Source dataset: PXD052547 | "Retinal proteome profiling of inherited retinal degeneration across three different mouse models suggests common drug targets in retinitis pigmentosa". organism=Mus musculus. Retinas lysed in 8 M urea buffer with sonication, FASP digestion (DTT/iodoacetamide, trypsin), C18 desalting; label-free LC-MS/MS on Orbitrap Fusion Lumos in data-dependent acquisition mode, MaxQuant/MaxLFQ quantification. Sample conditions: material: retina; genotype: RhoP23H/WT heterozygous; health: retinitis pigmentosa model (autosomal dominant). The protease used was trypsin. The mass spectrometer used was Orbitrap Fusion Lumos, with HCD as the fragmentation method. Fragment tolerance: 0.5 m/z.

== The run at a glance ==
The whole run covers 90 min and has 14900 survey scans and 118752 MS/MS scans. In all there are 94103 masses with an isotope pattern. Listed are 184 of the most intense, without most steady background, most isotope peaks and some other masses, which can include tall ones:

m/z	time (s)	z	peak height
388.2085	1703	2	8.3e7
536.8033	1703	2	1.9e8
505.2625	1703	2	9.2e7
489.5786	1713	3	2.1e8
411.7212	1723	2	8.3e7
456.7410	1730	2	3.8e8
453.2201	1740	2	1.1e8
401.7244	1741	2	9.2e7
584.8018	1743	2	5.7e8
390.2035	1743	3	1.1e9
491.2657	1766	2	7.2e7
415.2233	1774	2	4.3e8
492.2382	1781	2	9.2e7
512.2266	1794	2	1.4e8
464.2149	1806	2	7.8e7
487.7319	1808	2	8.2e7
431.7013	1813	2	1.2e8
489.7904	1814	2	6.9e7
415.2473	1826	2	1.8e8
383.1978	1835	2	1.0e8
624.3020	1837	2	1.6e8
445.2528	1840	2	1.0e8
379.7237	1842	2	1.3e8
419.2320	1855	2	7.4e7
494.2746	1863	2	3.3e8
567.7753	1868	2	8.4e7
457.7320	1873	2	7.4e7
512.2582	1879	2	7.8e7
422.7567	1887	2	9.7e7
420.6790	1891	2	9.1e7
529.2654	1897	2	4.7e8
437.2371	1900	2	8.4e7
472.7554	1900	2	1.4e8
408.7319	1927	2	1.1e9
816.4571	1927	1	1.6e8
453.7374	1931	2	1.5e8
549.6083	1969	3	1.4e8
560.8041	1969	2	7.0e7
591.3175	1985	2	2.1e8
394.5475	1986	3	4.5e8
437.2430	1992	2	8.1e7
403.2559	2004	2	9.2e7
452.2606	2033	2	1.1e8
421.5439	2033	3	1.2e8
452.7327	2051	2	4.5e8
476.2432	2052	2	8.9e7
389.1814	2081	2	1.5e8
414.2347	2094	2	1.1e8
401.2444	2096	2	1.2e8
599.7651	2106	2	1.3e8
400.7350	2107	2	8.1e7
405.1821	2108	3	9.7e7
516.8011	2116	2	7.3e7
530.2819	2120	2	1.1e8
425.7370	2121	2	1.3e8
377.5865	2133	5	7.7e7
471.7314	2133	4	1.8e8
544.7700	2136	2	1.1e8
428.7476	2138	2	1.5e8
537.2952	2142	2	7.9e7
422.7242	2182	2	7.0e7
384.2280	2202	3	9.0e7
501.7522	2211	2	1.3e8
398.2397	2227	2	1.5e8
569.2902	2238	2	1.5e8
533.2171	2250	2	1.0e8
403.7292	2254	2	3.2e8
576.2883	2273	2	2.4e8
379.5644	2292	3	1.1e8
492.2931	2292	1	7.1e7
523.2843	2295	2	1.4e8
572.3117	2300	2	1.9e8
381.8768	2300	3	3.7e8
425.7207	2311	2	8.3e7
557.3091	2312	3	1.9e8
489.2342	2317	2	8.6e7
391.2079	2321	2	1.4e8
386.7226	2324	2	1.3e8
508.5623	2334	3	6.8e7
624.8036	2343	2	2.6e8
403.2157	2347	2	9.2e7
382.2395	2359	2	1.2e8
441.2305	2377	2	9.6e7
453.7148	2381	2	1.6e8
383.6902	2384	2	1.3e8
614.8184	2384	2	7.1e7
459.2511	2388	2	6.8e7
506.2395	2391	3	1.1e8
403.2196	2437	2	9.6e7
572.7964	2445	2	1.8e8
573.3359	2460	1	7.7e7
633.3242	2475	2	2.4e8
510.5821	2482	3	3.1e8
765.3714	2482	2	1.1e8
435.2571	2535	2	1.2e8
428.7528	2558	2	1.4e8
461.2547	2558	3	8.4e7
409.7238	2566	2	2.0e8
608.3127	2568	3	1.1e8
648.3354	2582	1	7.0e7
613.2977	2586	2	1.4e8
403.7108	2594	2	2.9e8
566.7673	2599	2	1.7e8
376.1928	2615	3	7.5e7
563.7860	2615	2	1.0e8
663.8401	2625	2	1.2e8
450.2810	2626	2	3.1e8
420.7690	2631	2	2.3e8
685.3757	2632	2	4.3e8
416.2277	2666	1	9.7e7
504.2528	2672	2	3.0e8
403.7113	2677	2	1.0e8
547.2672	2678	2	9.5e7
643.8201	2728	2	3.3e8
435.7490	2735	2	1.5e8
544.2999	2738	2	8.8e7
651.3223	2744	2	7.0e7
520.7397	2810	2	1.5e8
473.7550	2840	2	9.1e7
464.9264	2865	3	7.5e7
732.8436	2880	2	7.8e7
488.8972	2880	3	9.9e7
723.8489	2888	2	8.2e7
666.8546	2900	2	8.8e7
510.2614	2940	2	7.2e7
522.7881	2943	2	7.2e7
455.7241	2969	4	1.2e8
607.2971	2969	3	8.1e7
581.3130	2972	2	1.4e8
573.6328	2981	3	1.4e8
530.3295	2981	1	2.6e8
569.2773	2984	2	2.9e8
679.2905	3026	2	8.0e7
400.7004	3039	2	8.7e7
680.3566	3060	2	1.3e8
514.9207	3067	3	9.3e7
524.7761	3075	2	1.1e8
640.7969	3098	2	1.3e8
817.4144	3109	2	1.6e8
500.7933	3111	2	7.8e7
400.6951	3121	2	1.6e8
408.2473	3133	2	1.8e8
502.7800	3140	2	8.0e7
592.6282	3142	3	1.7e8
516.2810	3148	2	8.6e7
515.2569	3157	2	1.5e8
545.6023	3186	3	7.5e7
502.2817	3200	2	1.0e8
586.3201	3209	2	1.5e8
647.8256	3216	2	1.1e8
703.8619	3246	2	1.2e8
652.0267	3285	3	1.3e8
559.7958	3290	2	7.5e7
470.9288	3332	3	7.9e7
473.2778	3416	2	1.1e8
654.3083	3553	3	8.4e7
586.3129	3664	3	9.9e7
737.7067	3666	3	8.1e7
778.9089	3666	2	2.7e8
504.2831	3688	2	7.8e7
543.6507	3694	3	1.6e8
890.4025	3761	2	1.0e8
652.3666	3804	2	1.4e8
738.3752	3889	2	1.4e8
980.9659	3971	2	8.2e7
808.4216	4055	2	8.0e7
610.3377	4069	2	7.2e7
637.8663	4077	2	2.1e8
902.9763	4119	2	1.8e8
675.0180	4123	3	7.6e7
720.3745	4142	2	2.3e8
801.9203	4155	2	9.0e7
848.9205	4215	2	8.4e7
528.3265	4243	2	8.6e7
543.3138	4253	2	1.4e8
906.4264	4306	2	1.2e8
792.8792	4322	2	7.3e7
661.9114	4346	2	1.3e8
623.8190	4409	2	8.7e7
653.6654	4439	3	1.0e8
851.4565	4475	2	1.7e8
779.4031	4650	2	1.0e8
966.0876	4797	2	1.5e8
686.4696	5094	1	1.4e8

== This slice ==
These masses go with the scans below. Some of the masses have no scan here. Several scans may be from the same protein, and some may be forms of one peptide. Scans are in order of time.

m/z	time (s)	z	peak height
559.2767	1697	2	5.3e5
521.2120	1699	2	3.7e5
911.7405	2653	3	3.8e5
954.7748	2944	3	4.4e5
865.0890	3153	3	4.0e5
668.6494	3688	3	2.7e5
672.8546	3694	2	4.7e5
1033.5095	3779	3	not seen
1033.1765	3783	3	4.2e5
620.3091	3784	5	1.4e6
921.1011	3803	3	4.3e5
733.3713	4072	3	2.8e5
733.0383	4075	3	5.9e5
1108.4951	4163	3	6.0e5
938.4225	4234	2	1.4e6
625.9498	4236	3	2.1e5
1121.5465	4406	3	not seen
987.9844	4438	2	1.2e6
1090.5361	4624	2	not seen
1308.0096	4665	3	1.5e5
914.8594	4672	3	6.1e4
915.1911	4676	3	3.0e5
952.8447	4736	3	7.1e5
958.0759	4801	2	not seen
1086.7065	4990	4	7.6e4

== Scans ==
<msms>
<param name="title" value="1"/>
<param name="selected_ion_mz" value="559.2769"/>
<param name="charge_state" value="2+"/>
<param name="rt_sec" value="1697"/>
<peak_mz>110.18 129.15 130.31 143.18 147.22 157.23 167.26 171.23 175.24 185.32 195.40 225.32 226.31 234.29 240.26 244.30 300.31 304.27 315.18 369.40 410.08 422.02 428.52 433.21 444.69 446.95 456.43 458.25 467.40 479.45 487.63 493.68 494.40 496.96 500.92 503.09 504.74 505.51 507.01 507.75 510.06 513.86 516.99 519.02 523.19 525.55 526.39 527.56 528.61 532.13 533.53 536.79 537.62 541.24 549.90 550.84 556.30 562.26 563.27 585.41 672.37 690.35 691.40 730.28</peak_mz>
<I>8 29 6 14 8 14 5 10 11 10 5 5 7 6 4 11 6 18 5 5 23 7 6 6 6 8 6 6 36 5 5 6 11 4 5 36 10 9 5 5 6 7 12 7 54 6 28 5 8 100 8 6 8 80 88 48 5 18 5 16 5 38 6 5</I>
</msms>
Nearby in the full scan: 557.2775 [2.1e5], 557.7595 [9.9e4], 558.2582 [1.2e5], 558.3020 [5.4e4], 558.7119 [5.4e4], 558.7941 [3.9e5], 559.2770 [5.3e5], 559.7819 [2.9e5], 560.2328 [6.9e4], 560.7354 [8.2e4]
Peptide candidates:
1. LADKQEEER (99%)
Source protein: Aryl-hydrocarbon-interacting protein-like 1 (Aipl1, Q924K1)
Fragment matches:
549.90	precursor-H2O^2+
690.35	y5
503.09	y8^2+
467.40	y7^2+
410.08	y6^2+
304.27	y2
562.26	y4
157.23	a2 or y1-H2O
175.24	y1
185.32	b2
433.21	y3
691.40	y5 13C
300.31	b3
563.27	y4 13C
672.37	y5-H2O
167.26	b2-H2O
556.30	b5

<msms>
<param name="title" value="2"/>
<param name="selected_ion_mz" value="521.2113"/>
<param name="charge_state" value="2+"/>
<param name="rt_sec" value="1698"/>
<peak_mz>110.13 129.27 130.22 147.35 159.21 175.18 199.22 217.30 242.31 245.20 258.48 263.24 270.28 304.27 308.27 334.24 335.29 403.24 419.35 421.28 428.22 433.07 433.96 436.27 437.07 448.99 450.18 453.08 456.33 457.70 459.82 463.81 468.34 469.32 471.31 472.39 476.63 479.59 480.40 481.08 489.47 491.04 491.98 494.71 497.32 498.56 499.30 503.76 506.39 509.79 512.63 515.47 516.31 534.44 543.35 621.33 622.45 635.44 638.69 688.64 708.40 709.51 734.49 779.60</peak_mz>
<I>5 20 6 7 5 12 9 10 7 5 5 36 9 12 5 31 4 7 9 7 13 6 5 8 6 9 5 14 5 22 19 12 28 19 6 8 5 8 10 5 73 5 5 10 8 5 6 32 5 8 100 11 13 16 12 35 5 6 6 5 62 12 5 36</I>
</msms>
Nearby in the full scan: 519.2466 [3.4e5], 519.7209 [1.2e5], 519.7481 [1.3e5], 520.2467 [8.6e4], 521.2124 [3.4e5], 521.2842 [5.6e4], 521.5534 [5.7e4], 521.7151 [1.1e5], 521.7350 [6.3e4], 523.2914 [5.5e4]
Peptide candidates:
1. M(+15.99)DASSTEER (99%)
Source protein: Secretagogin (Scgn, Q91WD9)
Fragment matches:
512.63	precursor-H2O^2+
708.40	y6
779.60	y7
263.24	b2
621.33	y5
334.24	b3
534.44	y4
516.31	y4-H2O
304.27	y2
175.18	y1
709.51	y6 13C
421.28	b4
403.24	b4-H2O
245.20	b2-H2O
622.45	y5 13C

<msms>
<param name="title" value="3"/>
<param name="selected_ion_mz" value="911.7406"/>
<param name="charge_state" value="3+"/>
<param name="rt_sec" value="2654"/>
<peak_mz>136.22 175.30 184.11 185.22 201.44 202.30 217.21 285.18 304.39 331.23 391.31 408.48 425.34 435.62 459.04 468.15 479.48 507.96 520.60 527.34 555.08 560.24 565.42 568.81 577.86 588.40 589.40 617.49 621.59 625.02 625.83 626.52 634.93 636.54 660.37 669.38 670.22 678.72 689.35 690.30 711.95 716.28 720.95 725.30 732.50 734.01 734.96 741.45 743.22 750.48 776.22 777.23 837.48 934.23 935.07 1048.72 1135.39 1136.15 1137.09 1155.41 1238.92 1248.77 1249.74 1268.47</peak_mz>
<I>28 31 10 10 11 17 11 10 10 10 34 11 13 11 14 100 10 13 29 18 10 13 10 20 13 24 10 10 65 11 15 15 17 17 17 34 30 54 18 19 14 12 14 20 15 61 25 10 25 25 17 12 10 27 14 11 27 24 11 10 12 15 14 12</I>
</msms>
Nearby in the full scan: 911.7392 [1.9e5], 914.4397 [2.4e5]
Peptide candidates:
1. RGPNYTSGYGTNSELSNPSETESER picked at isotope +1 (80%)
Source protein: RNA-binding protein FXR1 (Fxr1, Q61584), if the peptide is right
Fragment matches:
468.15	y8^2+
621.59	y5
734.01	b14-H2O^2+
678.72	b13^2+
669.38	b13-H2O^2+
391.31	y3
175.30	y1
136.22	Y immonium
1135.39	y10
750.48	y6
743.22	b14^2+
588.40	b5
527.34	b10^2+
689.35	b6 or y12^2+
634.93	b12^2+
1248.77	y11
1249.74	y11 13C
425.34	b4
577.86	b11^2+
1048.72	y9
625.02	y11^2+
589.40	b5 13C
837.48	y7
304.39	y2

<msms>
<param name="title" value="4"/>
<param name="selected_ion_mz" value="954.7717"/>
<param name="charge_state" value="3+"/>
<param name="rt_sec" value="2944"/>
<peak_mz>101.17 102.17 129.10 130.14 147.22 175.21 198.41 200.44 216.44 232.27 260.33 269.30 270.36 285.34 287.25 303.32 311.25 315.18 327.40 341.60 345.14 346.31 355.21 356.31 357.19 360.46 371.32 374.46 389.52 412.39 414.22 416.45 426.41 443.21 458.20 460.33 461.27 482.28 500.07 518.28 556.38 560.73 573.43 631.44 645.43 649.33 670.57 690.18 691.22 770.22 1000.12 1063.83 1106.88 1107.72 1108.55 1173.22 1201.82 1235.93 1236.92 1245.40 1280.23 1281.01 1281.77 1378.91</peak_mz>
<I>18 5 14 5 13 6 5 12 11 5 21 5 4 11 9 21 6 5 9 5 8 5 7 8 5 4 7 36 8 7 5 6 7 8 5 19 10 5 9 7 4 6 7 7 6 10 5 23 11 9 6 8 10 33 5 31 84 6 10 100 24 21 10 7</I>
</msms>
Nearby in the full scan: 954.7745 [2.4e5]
Peptide candidates:
1. SSQASGMSEQ(+0.98)ASATC(+57.02)PPRDPEQVAELK (60%)
2. SSQASGMSEQASATC(+57.02)PPRDPEQ(+0.98)VAELK (15%)
3. SSQASGMSEQASATC(+57.02)PPRDPEQVAELK picked at isotope +1 (15%)
Source protein: General vesicular transport factor p115 (Uso1, Q9Z1Z0)
Fragment matches, taking the likeliest candidate:
1245.40	y23^2+
1201.82	y22^2+
1107.72	y20^2+
1173.22	y21^2+
690.18	y12^2+
260.33	y2
303.32	b3
460.33	y4
129.10	y1-H2O
147.22	y1
1281.77	y11
649.33	b7
770.22	y13^2+
389.52	y3
356.31	b4-H2O
371.32	y3-H2O
518.28	b6
1378.91	y12
175.21	b2

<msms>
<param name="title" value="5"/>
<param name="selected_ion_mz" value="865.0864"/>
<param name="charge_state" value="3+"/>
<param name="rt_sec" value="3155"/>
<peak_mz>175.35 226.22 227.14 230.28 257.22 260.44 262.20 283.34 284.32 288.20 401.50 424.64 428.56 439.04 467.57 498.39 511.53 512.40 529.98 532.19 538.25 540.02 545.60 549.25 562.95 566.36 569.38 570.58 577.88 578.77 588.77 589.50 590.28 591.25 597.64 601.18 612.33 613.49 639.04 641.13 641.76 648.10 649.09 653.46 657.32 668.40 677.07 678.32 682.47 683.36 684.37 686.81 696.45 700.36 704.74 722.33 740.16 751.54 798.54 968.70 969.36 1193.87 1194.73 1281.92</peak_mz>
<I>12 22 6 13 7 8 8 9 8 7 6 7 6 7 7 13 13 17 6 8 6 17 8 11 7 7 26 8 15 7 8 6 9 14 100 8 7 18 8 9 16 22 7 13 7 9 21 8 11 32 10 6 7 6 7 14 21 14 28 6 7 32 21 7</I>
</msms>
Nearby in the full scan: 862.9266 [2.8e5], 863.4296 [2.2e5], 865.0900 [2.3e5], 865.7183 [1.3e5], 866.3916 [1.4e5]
Peptide candidates:
1. TQAQHSSPGEMASSPQGLDNPALLR picked at isotope +1 (75%)
2. TQAQHSSPGEMASSPQ(+0.98)GLDNPALLR (10%)
The 1 Da shift has two readings: isotope or deamidation.
Source protein: Protein DDI1 homolog 2 (Ddi2, A2ADY9)
Fragment matches, taking the likeliest candidate:
597.64	y11^2+
683.36	y6
1193.87	y11
798.54	y7
569.38	y5
648.10	b13-H2O^2+
1194.73	y11 13C
613.49	b12^2+
512.40	b10^2+
577.88	b11^2+
722.33	b7-H2O or y21^3+
230.28	b2
653.46	b6
175.35	y1
549.25	b5-NH3 or y10^2+
684.37	y6 13C
283.34	b3-H2O
641.13	y12^2+
570.58	y5 13C
566.36	b5
288.20	y2
401.50	y3
700.36	b14^2+
968.70	y9

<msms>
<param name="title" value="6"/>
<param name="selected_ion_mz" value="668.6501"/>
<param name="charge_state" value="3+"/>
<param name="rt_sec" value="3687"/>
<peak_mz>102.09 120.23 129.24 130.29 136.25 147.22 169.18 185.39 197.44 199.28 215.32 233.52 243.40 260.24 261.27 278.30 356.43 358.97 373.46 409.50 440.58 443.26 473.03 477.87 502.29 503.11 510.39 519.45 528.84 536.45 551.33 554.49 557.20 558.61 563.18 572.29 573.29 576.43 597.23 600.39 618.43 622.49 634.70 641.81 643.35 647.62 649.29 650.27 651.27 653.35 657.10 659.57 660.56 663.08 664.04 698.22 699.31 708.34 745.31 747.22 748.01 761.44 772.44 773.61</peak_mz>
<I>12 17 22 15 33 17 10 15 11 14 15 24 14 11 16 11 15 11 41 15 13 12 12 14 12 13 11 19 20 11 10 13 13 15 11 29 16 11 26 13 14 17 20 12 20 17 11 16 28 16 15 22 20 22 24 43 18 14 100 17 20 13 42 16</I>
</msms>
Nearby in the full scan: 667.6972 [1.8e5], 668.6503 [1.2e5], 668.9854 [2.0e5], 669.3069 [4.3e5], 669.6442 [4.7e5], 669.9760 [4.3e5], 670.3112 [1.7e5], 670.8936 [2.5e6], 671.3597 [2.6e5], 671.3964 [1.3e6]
Peptide candidates:
1. KNISEAELEEYTSTMMK (99%)
Source protein: Secretagogin (Scgn, Q91WD9)
Fragment matches:
698.22	y6
772.44	b7
136.25	Y immonium
572.29	b5 or b10^2+
597.23	y5
643.35	b6
748.01	b13^2+
699.31	y6 13C
147.22	y1
773.61	b7 13C
443.26	b4 or b8^2+
510.39	y4

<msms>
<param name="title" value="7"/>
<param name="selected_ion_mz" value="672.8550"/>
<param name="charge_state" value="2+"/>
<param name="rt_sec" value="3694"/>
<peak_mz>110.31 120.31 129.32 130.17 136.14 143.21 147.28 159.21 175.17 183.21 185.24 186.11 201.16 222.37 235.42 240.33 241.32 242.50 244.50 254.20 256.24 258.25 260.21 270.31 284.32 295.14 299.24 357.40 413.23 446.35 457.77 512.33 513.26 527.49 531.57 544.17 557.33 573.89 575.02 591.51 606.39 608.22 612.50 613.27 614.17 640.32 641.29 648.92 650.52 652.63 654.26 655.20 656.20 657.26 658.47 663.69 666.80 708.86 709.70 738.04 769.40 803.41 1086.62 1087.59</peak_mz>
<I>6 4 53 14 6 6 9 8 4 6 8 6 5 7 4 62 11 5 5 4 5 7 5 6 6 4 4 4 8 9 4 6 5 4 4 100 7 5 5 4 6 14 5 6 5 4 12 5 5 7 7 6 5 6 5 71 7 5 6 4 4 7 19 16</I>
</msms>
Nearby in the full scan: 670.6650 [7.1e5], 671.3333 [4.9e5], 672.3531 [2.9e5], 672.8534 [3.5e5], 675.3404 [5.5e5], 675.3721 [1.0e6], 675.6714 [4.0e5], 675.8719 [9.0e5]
Peptide candidates:
1. EKPWEVEWLK picked at isotope +1 (99%)
Source protein: Aryl-hydrocarbon-interacting protein-like 1 (Aipl1, Q924K1)
Fragment matches:
544.17	y8^2+
663.69	precursor-H2O^2+
240.33	b2-H2O
1086.62	y8
608.22	y9^2+
446.35	y3
147.28	y1
159.21	W immonium
258.25	b2
803.41	y6
557.33	y4-H2O
260.21	y2
769.40	b6

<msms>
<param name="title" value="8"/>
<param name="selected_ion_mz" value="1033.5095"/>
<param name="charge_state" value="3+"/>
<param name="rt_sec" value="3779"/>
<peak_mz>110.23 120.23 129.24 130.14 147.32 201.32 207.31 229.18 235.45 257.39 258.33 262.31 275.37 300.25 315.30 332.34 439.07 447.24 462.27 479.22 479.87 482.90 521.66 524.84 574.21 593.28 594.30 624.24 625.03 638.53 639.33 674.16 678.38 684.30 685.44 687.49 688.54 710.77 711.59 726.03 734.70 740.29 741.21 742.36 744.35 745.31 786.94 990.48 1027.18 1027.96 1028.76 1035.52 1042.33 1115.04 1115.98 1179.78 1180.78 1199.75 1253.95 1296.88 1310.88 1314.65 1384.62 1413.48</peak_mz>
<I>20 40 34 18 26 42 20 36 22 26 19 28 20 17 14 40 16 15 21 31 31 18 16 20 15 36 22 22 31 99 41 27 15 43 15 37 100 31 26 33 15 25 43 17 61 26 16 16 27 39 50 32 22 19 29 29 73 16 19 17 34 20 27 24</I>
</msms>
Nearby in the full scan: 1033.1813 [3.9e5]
Peptide candidates:
1. EVLADRPLFPHVLC(+57.02)HNC(+57.02)AVEFNFGQK picked at isotope +1 (80%)
2. EVLADRPLFPHVLC(+57.02)HN(+0.98)C(+57.02)AVEFNFGQK (5%)
Source protein: Heterogeneous nuclear ribonucleoprotein U (Hnrnpu, Q8VEK3)
Fragment matches, taking the likeliest candidate:
638.53	b11^2+
744.35	b13^2+
1028.76	y17^2+
684.30	b6
332.34	y3
120.23	F immonium
593.28	y5
229.18	b2
726.03	y12^2+
479.22	y4
710.77	b18^3+
1179.78	b20^2+
1027.18	precursor-H2O^3+
740.29	y6
462.27	y4-NH3
207.31	b4^2+
1115.04	b19^2+
990.48	y25^3+
786.94	b20^3+
685.44	b6 13C

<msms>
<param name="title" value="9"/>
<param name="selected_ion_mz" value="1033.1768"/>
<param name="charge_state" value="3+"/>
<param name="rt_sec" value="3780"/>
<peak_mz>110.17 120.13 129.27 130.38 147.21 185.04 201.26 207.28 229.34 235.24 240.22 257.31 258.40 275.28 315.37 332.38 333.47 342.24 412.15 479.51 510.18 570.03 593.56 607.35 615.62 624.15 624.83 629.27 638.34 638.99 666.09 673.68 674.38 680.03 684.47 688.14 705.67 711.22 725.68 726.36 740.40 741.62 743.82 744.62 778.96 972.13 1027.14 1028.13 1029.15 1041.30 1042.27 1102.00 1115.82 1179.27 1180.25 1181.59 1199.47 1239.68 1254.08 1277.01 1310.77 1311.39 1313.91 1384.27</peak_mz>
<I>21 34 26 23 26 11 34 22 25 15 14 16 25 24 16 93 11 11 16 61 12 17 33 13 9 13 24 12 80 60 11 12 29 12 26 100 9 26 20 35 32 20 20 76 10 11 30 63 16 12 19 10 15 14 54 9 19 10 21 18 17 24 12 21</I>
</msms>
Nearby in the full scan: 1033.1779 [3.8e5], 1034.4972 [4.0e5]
Peptide candidates:
1. EVLADRPLFPHVLC(+57.02)HNC(+57.02)AVEFNFGQK (99%)
Source protein: Heterogeneous nuclear ribonucleoprotein U (Hnrnpu, Q8VEK3)
Fragment matches:
688.14	b12^2+
332.38	y3
638.34	b11^2+
744.62	b13^2+
479.51	y4
201.26	a2
120.13	F immonium
593.56	y5
740.40	y6
129.27	y1-H2O
684.47	b6
147.21	y1
229.34	b2
275.28	y2
110.17	H immonium
570.03	b10^2+
257.31	y2-H2O
315.37	y3-NH3
240.22	y4^2+
1313.91	y11
342.24	b3
1181.59	y10-H2O

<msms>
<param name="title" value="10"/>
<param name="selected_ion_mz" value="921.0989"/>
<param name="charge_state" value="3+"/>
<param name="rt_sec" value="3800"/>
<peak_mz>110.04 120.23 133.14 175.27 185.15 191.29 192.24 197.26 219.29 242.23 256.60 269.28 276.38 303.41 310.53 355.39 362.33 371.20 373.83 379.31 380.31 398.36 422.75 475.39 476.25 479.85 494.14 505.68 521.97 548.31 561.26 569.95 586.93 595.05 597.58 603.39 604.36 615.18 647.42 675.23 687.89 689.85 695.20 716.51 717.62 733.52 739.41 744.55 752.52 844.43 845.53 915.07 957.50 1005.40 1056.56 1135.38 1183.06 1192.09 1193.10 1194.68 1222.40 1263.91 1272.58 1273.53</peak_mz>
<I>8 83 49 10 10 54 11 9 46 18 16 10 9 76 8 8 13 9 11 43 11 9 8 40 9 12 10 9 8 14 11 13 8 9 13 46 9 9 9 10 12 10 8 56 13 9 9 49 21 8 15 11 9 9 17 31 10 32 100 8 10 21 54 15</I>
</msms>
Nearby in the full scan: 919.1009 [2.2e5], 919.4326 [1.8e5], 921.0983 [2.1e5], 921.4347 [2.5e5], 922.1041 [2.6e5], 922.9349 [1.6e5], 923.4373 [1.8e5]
Peptide candidates:
1. FAC(+57.02)N(+0.98)GTVIEHPEYGEVIQLQGDQR (50%)
Source protein: Eukaryotic translation initiation factor 1 (Eif1, P48024) (or a close relative), if the peptide is right
Fragment matches:
120.23	F immonium
303.41	y2
716.51	y6
191.29	a2
1272.58	y22^2+
219.29	b2
603.39	y5
379.31	b3
475.39	y4
1192.09	y21^2+
717.62	y6 13C
380.31	b3 13C
175.27	y1
733.52	b7-H2O
604.36	y5 13C
476.25	y4 13C
844.43	y7 or b15-H2O^2+

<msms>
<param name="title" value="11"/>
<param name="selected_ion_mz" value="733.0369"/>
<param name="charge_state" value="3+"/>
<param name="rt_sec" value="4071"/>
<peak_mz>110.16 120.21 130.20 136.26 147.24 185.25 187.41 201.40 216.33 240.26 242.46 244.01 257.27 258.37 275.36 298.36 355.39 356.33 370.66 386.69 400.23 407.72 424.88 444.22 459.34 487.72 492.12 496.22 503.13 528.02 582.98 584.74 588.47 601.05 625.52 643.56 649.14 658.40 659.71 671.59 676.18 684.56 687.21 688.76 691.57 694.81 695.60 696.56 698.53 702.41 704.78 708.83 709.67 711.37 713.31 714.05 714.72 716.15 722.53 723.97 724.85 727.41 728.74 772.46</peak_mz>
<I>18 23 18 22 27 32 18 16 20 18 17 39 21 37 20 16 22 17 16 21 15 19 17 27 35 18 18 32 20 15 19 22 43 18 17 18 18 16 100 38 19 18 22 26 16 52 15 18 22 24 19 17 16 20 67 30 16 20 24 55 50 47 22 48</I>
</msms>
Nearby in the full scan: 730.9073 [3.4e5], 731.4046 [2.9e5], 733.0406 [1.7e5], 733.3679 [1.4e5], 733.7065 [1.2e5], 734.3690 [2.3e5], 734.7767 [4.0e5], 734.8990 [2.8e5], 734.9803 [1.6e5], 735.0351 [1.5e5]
Peptide candidates:
1. EDIRPEEIADQELAEAIQK (99%)
Source protein: Protein DDI1 homolog 2 (Ddi2, A2ADY9)
Fragment matches:
659.71	y6
713.31	b12^2+
772.46	y7
727.41	precursor-H2O^3+
588.47	y5
459.34	y4
147.24	y1
722.53	b6-H2O
257.27	y2-H2O
275.36	y2
492.12	b8^2+
649.14	b11^2+

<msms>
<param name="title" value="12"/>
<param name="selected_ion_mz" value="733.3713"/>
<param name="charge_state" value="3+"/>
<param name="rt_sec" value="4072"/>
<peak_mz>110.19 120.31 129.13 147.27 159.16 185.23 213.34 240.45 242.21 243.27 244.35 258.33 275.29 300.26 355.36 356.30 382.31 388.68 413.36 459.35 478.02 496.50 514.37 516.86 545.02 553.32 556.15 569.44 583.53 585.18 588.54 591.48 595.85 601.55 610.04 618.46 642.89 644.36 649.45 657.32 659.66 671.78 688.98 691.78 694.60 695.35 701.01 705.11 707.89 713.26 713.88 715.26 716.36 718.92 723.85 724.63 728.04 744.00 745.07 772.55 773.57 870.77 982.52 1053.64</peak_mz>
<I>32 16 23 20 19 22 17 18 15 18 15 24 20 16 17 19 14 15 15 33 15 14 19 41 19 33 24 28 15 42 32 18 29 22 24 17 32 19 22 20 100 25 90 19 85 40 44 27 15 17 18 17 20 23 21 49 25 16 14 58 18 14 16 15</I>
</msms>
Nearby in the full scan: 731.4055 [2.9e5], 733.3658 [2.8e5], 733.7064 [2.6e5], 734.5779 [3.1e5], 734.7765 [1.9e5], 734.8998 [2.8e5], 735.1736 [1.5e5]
Peptide candidates:
1. EDIRPEEIADQELAEAIQK picked at isotope +1 (80%)
2. EDIRPEEIADQ(+0.98)ELAEAIQK (10%)
Source protein: Protein DDI1 homolog 2 (Ddi2, A2ADY9)
Fragment matches, taking the likeliest candidate:
659.66	y6
772.55	y7
585.18	b10^2+
459.35	y4
588.54	y5
147.27	y1
275.29	y2
514.37	b4
773.57	y7 13C
982.52	b8
1053.64	b9

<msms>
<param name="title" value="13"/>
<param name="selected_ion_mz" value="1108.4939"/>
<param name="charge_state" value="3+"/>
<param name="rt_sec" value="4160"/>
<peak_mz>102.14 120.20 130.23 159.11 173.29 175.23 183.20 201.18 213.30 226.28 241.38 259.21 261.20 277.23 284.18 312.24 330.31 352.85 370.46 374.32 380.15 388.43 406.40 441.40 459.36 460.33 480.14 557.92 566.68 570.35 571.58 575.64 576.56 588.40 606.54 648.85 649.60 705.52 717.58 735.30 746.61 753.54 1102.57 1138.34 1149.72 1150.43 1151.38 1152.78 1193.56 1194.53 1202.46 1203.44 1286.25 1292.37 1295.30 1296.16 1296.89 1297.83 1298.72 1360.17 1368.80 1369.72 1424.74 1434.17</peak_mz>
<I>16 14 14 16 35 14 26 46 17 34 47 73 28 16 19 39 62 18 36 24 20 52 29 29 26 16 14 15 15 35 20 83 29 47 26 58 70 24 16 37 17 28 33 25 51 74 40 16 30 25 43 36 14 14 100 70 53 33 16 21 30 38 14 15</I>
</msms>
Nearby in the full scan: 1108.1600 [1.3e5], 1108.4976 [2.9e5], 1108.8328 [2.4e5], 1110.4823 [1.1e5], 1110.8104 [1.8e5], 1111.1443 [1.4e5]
Peptide candidates:
1. EAEEEFWQN(+0.98)QHPQPYIFPDSPGGTSFER (40%)
2. EAEEEFWQNQ(+0.98)HPQPYIFPDSPGGTSFER (25%)
3. EAEEEFWQNQHPQ(+0.98)PYIFPDSPGGTSFER (15%)
4. EAEEEFWQ(+0.98)NQHPQPYIFPDSPGGTSFER (10%)
The site of the modification is ambiguous.
Source protein: NADH dehydrogenase [ubiquinone] 1 beta subcomplex subunit 9 (Ndufb9, Q9CQJ8)
Fragment matches, taking the likeliest candidate:
1295.30	y22^2+
575.64	y11^2+
330.31	b3
1296.89	y12
1149.72	y11
588.40	b5
201.18	b2
1202.46	y21^2+
312.24	b3-H2O
735.30	b6
570.35	b5-H2O
173.29	a2
226.28	y3^2+
1297.83	y12 13C
1102.57	precursor-H2O^3+
1368.80	y23^2+
441.40	b4-H2O
753.54	y7
459.36	b4
183.20	b2-H2O
1138.34	y20^2+
705.52	y13^2+
717.58	b6-H2O
159.11	W immonium
102.14	a1
1286.25	b21^2+ or y22-H2O^2+
120.20	F immonium
175.23	y1

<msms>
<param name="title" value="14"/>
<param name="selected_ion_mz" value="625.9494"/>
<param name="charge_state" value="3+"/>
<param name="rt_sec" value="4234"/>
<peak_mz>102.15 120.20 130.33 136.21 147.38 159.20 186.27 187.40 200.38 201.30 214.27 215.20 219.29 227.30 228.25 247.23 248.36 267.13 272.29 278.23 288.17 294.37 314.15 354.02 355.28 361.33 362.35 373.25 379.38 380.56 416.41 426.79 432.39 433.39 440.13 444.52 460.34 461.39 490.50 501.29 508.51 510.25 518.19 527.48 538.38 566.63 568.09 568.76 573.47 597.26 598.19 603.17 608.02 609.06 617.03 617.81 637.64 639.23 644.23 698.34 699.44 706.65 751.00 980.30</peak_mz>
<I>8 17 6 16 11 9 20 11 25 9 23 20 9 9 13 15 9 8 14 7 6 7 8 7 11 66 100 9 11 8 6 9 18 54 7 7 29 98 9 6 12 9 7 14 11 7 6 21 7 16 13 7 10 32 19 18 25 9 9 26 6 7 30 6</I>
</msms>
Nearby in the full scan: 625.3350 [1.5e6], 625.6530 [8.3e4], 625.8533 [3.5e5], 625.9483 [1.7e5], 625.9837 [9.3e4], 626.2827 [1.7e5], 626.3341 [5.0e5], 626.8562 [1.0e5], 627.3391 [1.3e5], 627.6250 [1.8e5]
Compared with scan 6, this peptide measures about 128.10 Da lighter. The peaks in common include that scan's y4, y5 and y6. Moved by the same mass: scan 6's b7 to 644.23 (b6 here).
Peptide candidates:
1. NISEAELEEYTSTMMK (90%)
Source protein: Secretagogin (Scgn, Q91WD9)
Fragment matches:
698.34	y6
617.03	y10^2+
597.26	y5
136.21	Y immonium
228.25	b2
508.51	b9^2+
644.23	b6
510.25	y4
278.23	y2
699.44	y6 13C

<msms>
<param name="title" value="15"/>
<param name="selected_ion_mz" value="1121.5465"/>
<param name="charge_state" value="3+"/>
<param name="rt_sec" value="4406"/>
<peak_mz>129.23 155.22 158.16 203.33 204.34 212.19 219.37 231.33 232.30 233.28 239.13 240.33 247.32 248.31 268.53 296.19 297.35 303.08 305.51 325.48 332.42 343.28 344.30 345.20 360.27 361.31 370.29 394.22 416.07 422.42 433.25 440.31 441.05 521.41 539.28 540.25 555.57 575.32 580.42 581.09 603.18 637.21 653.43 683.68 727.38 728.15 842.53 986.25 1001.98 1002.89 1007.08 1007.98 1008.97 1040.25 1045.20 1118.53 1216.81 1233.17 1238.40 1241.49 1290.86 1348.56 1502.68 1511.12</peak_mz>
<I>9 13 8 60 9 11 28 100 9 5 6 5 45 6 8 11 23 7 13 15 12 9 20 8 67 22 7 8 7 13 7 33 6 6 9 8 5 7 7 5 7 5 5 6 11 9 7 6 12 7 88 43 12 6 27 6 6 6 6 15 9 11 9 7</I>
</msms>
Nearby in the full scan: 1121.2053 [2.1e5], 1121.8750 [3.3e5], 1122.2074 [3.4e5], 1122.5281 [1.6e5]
Peptide candidates:
1. MVIPGGIDVNTYLQKPSQGM(+15.99)TSADDFFQGTK picked at isotope +1 (70%)
2. MVIPGGIDVN(+0.98)TYLQKPSQGM(+15.99)TSADDFFQGTK (10%)
3. MVIPGGIDVNTYLQ(+0.98)KPSQGM(+15.99)TSADDFFQGTK (5%)
Source protein: Dihydropyrimidinase-related protein 1 (Crmp1, P97427)
Fragment matches, taking the likeliest candidate:
231.33	b2
1007.08	y28^3+
203.33	a2
344.30	b3
305.51	y3
727.38	y6
129.23	y1-H2O
580.42	y5
433.25	y4
842.53	y7
986.25	y18-H2O^2+
1216.81	y11
555.57	b6

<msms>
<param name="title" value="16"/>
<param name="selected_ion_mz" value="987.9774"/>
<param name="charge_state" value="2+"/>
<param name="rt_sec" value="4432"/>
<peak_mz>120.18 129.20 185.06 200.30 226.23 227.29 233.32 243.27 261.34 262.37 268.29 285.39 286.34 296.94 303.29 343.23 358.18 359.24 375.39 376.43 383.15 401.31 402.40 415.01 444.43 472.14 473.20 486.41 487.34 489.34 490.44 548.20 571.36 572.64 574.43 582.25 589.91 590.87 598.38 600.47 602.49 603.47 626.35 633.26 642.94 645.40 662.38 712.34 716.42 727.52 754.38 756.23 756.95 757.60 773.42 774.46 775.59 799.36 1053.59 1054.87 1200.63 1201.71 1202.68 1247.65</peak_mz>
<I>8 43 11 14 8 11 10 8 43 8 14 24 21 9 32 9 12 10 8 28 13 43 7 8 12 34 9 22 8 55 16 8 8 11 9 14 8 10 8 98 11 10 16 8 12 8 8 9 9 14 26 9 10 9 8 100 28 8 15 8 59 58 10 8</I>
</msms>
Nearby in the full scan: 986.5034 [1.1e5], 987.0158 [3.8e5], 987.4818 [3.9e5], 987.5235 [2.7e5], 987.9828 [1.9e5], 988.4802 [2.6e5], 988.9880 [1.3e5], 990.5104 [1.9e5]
Peptide candidates:
1. FLLDHQGELFPSTDAQGV picked at isotope +1 (70%)
2. FLLDHQGELFPSTDAQ(+0.98)GV (5%)
The 1 Da shift has two readings: isotope or deamidation.
Source protein: Rho GTPase-activating protein 1 (Arhgap1, Q5FWK3), if the peptide is right
Fragment matches, taking the likeliest candidate:
774.46	y8
1200.63	b10
489.34	y5 or b4
261.34	b2
303.29	y3
775.59	y8 13C
754.38	b6
626.35	b5
1053.59	b9
233.32	a2
598.38	a5
243.27	b2-H2O

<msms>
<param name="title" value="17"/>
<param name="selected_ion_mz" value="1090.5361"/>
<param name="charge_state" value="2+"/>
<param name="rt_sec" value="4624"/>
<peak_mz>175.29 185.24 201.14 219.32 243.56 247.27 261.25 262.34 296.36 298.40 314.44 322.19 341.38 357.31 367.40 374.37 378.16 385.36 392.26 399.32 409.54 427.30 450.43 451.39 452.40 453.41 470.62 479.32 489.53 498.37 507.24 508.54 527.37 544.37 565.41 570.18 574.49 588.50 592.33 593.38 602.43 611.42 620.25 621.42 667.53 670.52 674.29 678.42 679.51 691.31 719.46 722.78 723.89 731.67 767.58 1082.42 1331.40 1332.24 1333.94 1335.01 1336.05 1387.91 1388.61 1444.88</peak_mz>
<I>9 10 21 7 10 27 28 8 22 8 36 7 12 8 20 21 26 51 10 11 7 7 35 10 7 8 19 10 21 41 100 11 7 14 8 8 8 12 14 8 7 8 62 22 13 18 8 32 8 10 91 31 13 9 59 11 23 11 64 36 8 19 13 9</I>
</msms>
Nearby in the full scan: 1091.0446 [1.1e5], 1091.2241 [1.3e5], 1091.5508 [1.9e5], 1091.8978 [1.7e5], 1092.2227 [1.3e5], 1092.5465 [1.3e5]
Peptide candidates:
1. DMMELVQPSISGVDLDKFR (99%)
Source protein: Secretagogin (Scgn, Q91WD9)
Fragment matches:
507.24	b4
719.46	b6
1333.94	y12
620.25	b5
1335.01	y12 13C
450.43	y3
678.42	y5
247.27	b2
378.16	b3
621.42	b5 13C
1387.91	b13
592.33	a5
667.53	y12^2+
479.32	a4
691.31	a6
451.39	y3 13C
731.67	y13^2+
175.29	y1
1444.88	y13-NH3
679.51	y5 13C
565.41	y4
219.32	a2
322.19	y2
602.43	b5-H2O

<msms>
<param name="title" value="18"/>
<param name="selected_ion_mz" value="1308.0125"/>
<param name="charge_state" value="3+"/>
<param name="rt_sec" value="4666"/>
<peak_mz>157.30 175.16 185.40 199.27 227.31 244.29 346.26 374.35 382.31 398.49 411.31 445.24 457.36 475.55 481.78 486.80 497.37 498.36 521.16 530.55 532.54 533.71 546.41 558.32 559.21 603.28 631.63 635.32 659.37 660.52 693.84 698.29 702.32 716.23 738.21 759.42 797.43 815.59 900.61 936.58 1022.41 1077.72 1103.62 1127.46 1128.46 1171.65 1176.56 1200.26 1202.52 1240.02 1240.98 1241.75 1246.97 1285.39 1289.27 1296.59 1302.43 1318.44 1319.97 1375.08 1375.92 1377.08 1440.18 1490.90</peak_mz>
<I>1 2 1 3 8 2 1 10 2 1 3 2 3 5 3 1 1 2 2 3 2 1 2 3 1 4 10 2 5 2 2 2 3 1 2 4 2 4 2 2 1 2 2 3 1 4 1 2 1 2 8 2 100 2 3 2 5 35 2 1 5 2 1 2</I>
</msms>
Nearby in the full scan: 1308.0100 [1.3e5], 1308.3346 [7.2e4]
Peptide candidates:
1. ALPEFTGVQTQDPNAVVIGLAPEHFHYQLLNQAFR picked at isotope +1 (55%)
2. ALPEFTGVQTQDPN(+0.98)AVVIGLAPEHFHYQLLNQAFR (20%)
3. ALPEFTGVQTQDPNAVVIGLAPEHFHYQ(+0.98)LLNQAFR (5%)
Source protein: Haloacid dehalogenase-like hydrolase domain-containing protein 2 (Hdhd2, Q3UGR5)
Fragment matches, taking the likeliest candidate:
659.37	b6
815.59	b8
1127.46	y19^2+
558.32	b5
411.31	b4
698.29	b7-H2O
660.52	b6 13C

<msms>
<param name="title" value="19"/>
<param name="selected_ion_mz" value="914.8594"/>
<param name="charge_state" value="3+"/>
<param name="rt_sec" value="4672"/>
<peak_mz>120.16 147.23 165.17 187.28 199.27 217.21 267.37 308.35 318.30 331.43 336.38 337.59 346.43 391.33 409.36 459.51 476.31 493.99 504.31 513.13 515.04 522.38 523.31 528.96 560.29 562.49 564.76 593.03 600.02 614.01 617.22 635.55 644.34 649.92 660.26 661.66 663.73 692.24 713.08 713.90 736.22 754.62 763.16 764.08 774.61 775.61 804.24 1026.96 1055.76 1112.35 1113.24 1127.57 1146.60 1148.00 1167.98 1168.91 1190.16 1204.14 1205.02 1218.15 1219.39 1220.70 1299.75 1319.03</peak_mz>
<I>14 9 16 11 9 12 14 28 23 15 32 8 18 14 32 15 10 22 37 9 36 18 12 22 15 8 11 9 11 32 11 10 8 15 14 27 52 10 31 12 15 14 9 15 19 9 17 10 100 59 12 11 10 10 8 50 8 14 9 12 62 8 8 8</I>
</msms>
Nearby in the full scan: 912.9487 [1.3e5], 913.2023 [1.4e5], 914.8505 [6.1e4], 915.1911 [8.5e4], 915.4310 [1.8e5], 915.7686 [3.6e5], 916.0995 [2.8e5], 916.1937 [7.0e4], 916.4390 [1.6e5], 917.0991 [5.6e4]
Peptide candidates:
1. VVHLLNDQHLGVVTAATSLITTLAQK (99%)
Source protein: AP-2 complex subunit alpha-2 (Ap2a2, P17427)
Fragment matches:
663.73	b12^2+
614.01	b11^2+
336.38	b3
713.08	b13^2+
308.35	a3
661.66	y6
318.30	b3-H2O
528.96	b9^2+
774.61	y7
346.43	y3
459.51	y4
331.43	y6^2+
754.62	b14-H2O^2+
660.26	y13^2+
1148.00	y22^2+
147.23	y1
775.61	y7 13C
199.27	b2
1319.03	y13
562.49	b5
1190.16	b23-H2O^2+

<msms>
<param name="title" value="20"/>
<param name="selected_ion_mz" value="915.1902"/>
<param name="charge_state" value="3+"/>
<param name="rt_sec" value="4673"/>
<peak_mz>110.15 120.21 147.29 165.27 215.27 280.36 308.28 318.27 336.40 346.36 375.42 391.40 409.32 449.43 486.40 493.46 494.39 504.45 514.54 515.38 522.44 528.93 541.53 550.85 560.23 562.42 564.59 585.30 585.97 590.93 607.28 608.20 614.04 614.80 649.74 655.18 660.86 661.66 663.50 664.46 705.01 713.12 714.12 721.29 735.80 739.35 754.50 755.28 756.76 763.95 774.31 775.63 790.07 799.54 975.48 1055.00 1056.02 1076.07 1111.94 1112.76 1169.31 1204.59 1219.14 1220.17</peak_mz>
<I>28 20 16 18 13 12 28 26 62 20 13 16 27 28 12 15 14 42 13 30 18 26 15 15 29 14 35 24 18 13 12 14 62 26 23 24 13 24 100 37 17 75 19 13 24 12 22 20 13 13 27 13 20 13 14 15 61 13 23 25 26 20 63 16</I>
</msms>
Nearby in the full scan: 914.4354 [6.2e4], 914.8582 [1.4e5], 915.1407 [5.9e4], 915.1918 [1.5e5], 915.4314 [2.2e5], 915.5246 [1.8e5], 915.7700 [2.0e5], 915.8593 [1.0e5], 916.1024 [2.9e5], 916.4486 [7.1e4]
Peptide candidates:
1. VVHLLNDQHLGVVTAATSLITTLAQK picked at isotope +1 (65%)
2. VVHLLN(+0.98)DQHLGVVTAATSLITTLAQK (5%)
3. VVHLLNDQ(+0.98)HLGVVTAATSLITTLAQK (5%)
Source protein: AP-2 complex subunit alpha-2 (Ap2a2, P17427), if the peptide is right
Fragment matches, taking the likeliest candidate:
663.50	b12^2+
713.12	b13^2+
336.40	b3
614.04	b11^2+
560.23	y5
110.15	H immonium
308.28	a3
449.43	b4
774.31	y7 or b7-NH3
318.27	b3-H2O
528.93	b9^2+
585.30	b10^2+
754.50	b14-H2O^2+
346.36	y3
1204.59	y23^2+
790.07	b15-H2O^2+
147.29	y1
562.42	b5

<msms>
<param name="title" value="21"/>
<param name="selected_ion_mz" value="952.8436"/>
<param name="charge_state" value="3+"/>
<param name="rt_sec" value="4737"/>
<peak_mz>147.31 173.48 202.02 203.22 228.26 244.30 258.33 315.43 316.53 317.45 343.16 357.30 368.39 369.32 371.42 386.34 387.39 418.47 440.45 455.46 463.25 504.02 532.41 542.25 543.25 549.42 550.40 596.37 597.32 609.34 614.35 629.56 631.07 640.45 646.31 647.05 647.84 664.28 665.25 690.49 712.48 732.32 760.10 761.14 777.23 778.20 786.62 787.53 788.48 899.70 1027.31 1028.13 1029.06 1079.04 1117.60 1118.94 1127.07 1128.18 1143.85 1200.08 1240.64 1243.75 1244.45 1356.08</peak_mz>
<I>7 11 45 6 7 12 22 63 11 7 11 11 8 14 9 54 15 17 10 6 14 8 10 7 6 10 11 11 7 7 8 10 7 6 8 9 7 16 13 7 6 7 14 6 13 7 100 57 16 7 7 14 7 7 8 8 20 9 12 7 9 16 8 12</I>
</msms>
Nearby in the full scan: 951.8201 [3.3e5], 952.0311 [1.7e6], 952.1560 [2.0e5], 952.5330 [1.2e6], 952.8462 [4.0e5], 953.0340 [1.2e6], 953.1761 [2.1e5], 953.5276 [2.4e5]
Peptide candidates:
1. SLGLSLEETPVVFEN(+0.98)VSFHQATILPK (35%)
Source protein: Fatty acid synthase (Fasn, P19096), if the peptide is right
Fragment matches:
258.33	b3
1243.75	y22^2+
1356.08	b25^2+ or y12
1143.85	y20^2+ or b21^2+
244.30	y2
357.30	y3
440.45	b5-H2O
1240.64	y11
371.42	b4
147.31	y1

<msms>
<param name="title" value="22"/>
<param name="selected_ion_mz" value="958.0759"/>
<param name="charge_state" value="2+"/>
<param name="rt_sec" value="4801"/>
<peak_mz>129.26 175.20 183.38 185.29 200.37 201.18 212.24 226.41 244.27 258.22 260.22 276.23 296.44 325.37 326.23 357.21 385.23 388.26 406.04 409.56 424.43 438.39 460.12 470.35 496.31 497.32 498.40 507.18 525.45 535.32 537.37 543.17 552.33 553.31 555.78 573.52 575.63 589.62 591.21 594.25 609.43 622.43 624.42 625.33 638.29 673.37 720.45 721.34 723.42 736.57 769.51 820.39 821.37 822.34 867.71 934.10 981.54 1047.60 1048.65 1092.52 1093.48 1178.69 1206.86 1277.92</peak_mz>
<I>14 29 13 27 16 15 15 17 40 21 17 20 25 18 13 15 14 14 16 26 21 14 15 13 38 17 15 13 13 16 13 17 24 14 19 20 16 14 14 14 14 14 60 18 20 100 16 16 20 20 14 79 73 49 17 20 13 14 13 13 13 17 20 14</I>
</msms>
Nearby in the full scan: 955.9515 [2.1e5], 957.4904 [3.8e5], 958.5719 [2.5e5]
Peptide candidates: no peptide assigned

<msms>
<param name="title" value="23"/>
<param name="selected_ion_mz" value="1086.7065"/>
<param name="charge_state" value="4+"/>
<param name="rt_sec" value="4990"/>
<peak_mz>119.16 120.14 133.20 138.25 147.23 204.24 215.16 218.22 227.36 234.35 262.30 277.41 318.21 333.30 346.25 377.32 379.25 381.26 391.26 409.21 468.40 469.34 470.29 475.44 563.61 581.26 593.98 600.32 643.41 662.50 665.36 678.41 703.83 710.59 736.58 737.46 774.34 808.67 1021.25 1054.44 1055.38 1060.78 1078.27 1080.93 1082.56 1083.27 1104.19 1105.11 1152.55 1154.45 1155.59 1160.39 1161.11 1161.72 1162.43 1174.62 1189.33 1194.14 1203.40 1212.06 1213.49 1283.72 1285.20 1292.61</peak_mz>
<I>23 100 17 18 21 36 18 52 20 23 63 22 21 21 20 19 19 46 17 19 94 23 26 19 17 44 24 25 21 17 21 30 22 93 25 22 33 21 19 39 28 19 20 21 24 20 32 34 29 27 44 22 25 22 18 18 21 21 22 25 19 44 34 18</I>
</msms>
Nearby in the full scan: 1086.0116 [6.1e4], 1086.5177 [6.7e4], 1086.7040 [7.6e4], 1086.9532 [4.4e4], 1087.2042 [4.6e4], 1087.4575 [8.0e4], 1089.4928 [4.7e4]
Peptide candidates:
1. TC(+57.02)NC(+57.02)ETEDYGEKFDENDVITC(+57.02)FANFETDEVELSYAK picked at isotope +1 (80%)
Source protein: Heterogeneous nuclear ribonucleoprotein U (Hnrnpu, Q8VEK3), if the peptide is right
Fragment matches:
120.14	F immonium
468.40	y4
710.59	y6
262.30	b2
218.22	y2
381.26	y3
581.26	y5
1283.72	y11
1054.44	b17^2+
1104.19	b18^2+
1154.45	y10
469.34	y4 13C
1160.39	b19^2+
808.67	y14^2+
665.36	b5
147.23	y1
1213.49	b10-NH3

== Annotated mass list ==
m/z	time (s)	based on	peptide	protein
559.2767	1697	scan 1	LADKQEEER	Aipl1
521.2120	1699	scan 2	M(+15.99)DASSTEER	Scgn
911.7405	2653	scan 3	RGPNYTSGYGTNSELSNPSETESER picked at isotope +1 (uncertain)	Fxr1, if the peptide is right
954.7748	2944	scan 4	SSQASGMSEQ(+0.98)ASATC(+57.02)PPRDPEQVAELK (modification uncertain)	Uso1
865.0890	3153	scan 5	TQAQHSSPGEMASSPQGLDNPALLR picked at isotope +1 (uncertain)	Ddi2
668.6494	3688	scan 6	KNISEAELEEYTSTMMK	Scgn
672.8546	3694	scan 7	EKPWEVEWLK picked at isotope +1	Aipl1
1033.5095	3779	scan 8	EVLADRPLFPHVLC(+57.02)HNC(+57.02)AVEFNFGQK picked at isotope +1 (modification uncertain)	Hnrnpu
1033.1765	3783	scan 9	EVLADRPLFPHVLC(+57.02)HNC(+57.02)AVEFNFGQK	Hnrnpu
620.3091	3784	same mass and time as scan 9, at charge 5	EVLADRPLFPHVLC(+57.02)HNC(+57.02)AVEFNFGQK	Hnrnpu
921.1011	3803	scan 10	FAC(+57.02)N(+0.98)GTVIEHPEYGEVIQLQGDQR (only a guess)	Eif1 (or a close relative), if the peptide is right
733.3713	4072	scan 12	EDIRPEEIADQELAEAIQK picked at isotope +1 (modification uncertain)	Ddi2
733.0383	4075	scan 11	EDIRPEEIADQELAEAIQK	Ddi2
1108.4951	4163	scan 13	EAEEEFWQN(+0.98)QHPQPYIFPDSPGGTSFER (site uncertain)	Ndufb9
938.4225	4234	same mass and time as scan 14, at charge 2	NISEAELEEYTSTMMK	Scgn
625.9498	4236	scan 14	NISEAELEEYTSTMMK	Scgn
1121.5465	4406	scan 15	MVIPGGIDVNTYLQKPSQGM(+15.99)TSADDFFQGTK picked at isotope +1 (modification uncertain)	Crmp1
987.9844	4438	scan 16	FLLDHQGELFPSTDAQGV picked at isotope +1 (uncertain)	Arhgap1, if the peptide is right
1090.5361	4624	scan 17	DMMELVQPSISGVDLDKFR	Scgn
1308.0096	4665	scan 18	ALPEFTGVQTQDPNAVVIGLAPEHFHYQLLNQAFR picked at isotope +1 (modification uncertain)	Hdhd2
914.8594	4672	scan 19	VVHLLNDQHLGVVTAATSLITTLAQK	Ap2a2
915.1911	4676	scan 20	VVHLLNDQHLGVVTAATSLITTLAQK picked at isotope +1 (uncertain)	Ap2a2, if the peptide is right
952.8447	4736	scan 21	SLGLSLEETPVVFEN(+0.98)VSFHQATILPK (only a guess)	Fasn, if the peptide is right
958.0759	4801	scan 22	unknown	-
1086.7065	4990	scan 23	TC(+57.02)NC(+57.02)ETEDYGEKFDENDVITC(+57.02)FANFETDEVELSYAK picked at isotope +1 (uncertain)	Hnrnpu, if the peptide is right

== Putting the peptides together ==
- Scans 1 and 7: 2 peptides of Aryl-hydrocarbon-interacting protein-like 1 (Aipl1, Q924K1). These scans cover residues 215-224 and 312-320 of its 328 residues.
- Scans 2, 6, 14 and 17: 4 peptides of Secretagogin (Scgn, Q91WD9). These scans cover residues 143-159, 190-198 and 228-246 of its 276 residues.
- Scans 5, 11 and 12: 2 peptides of Protein DDI1 homolog 2 (Ddi2, A2ADY9). These scans cover residues 115-139 and 371-389 of its 399 residues.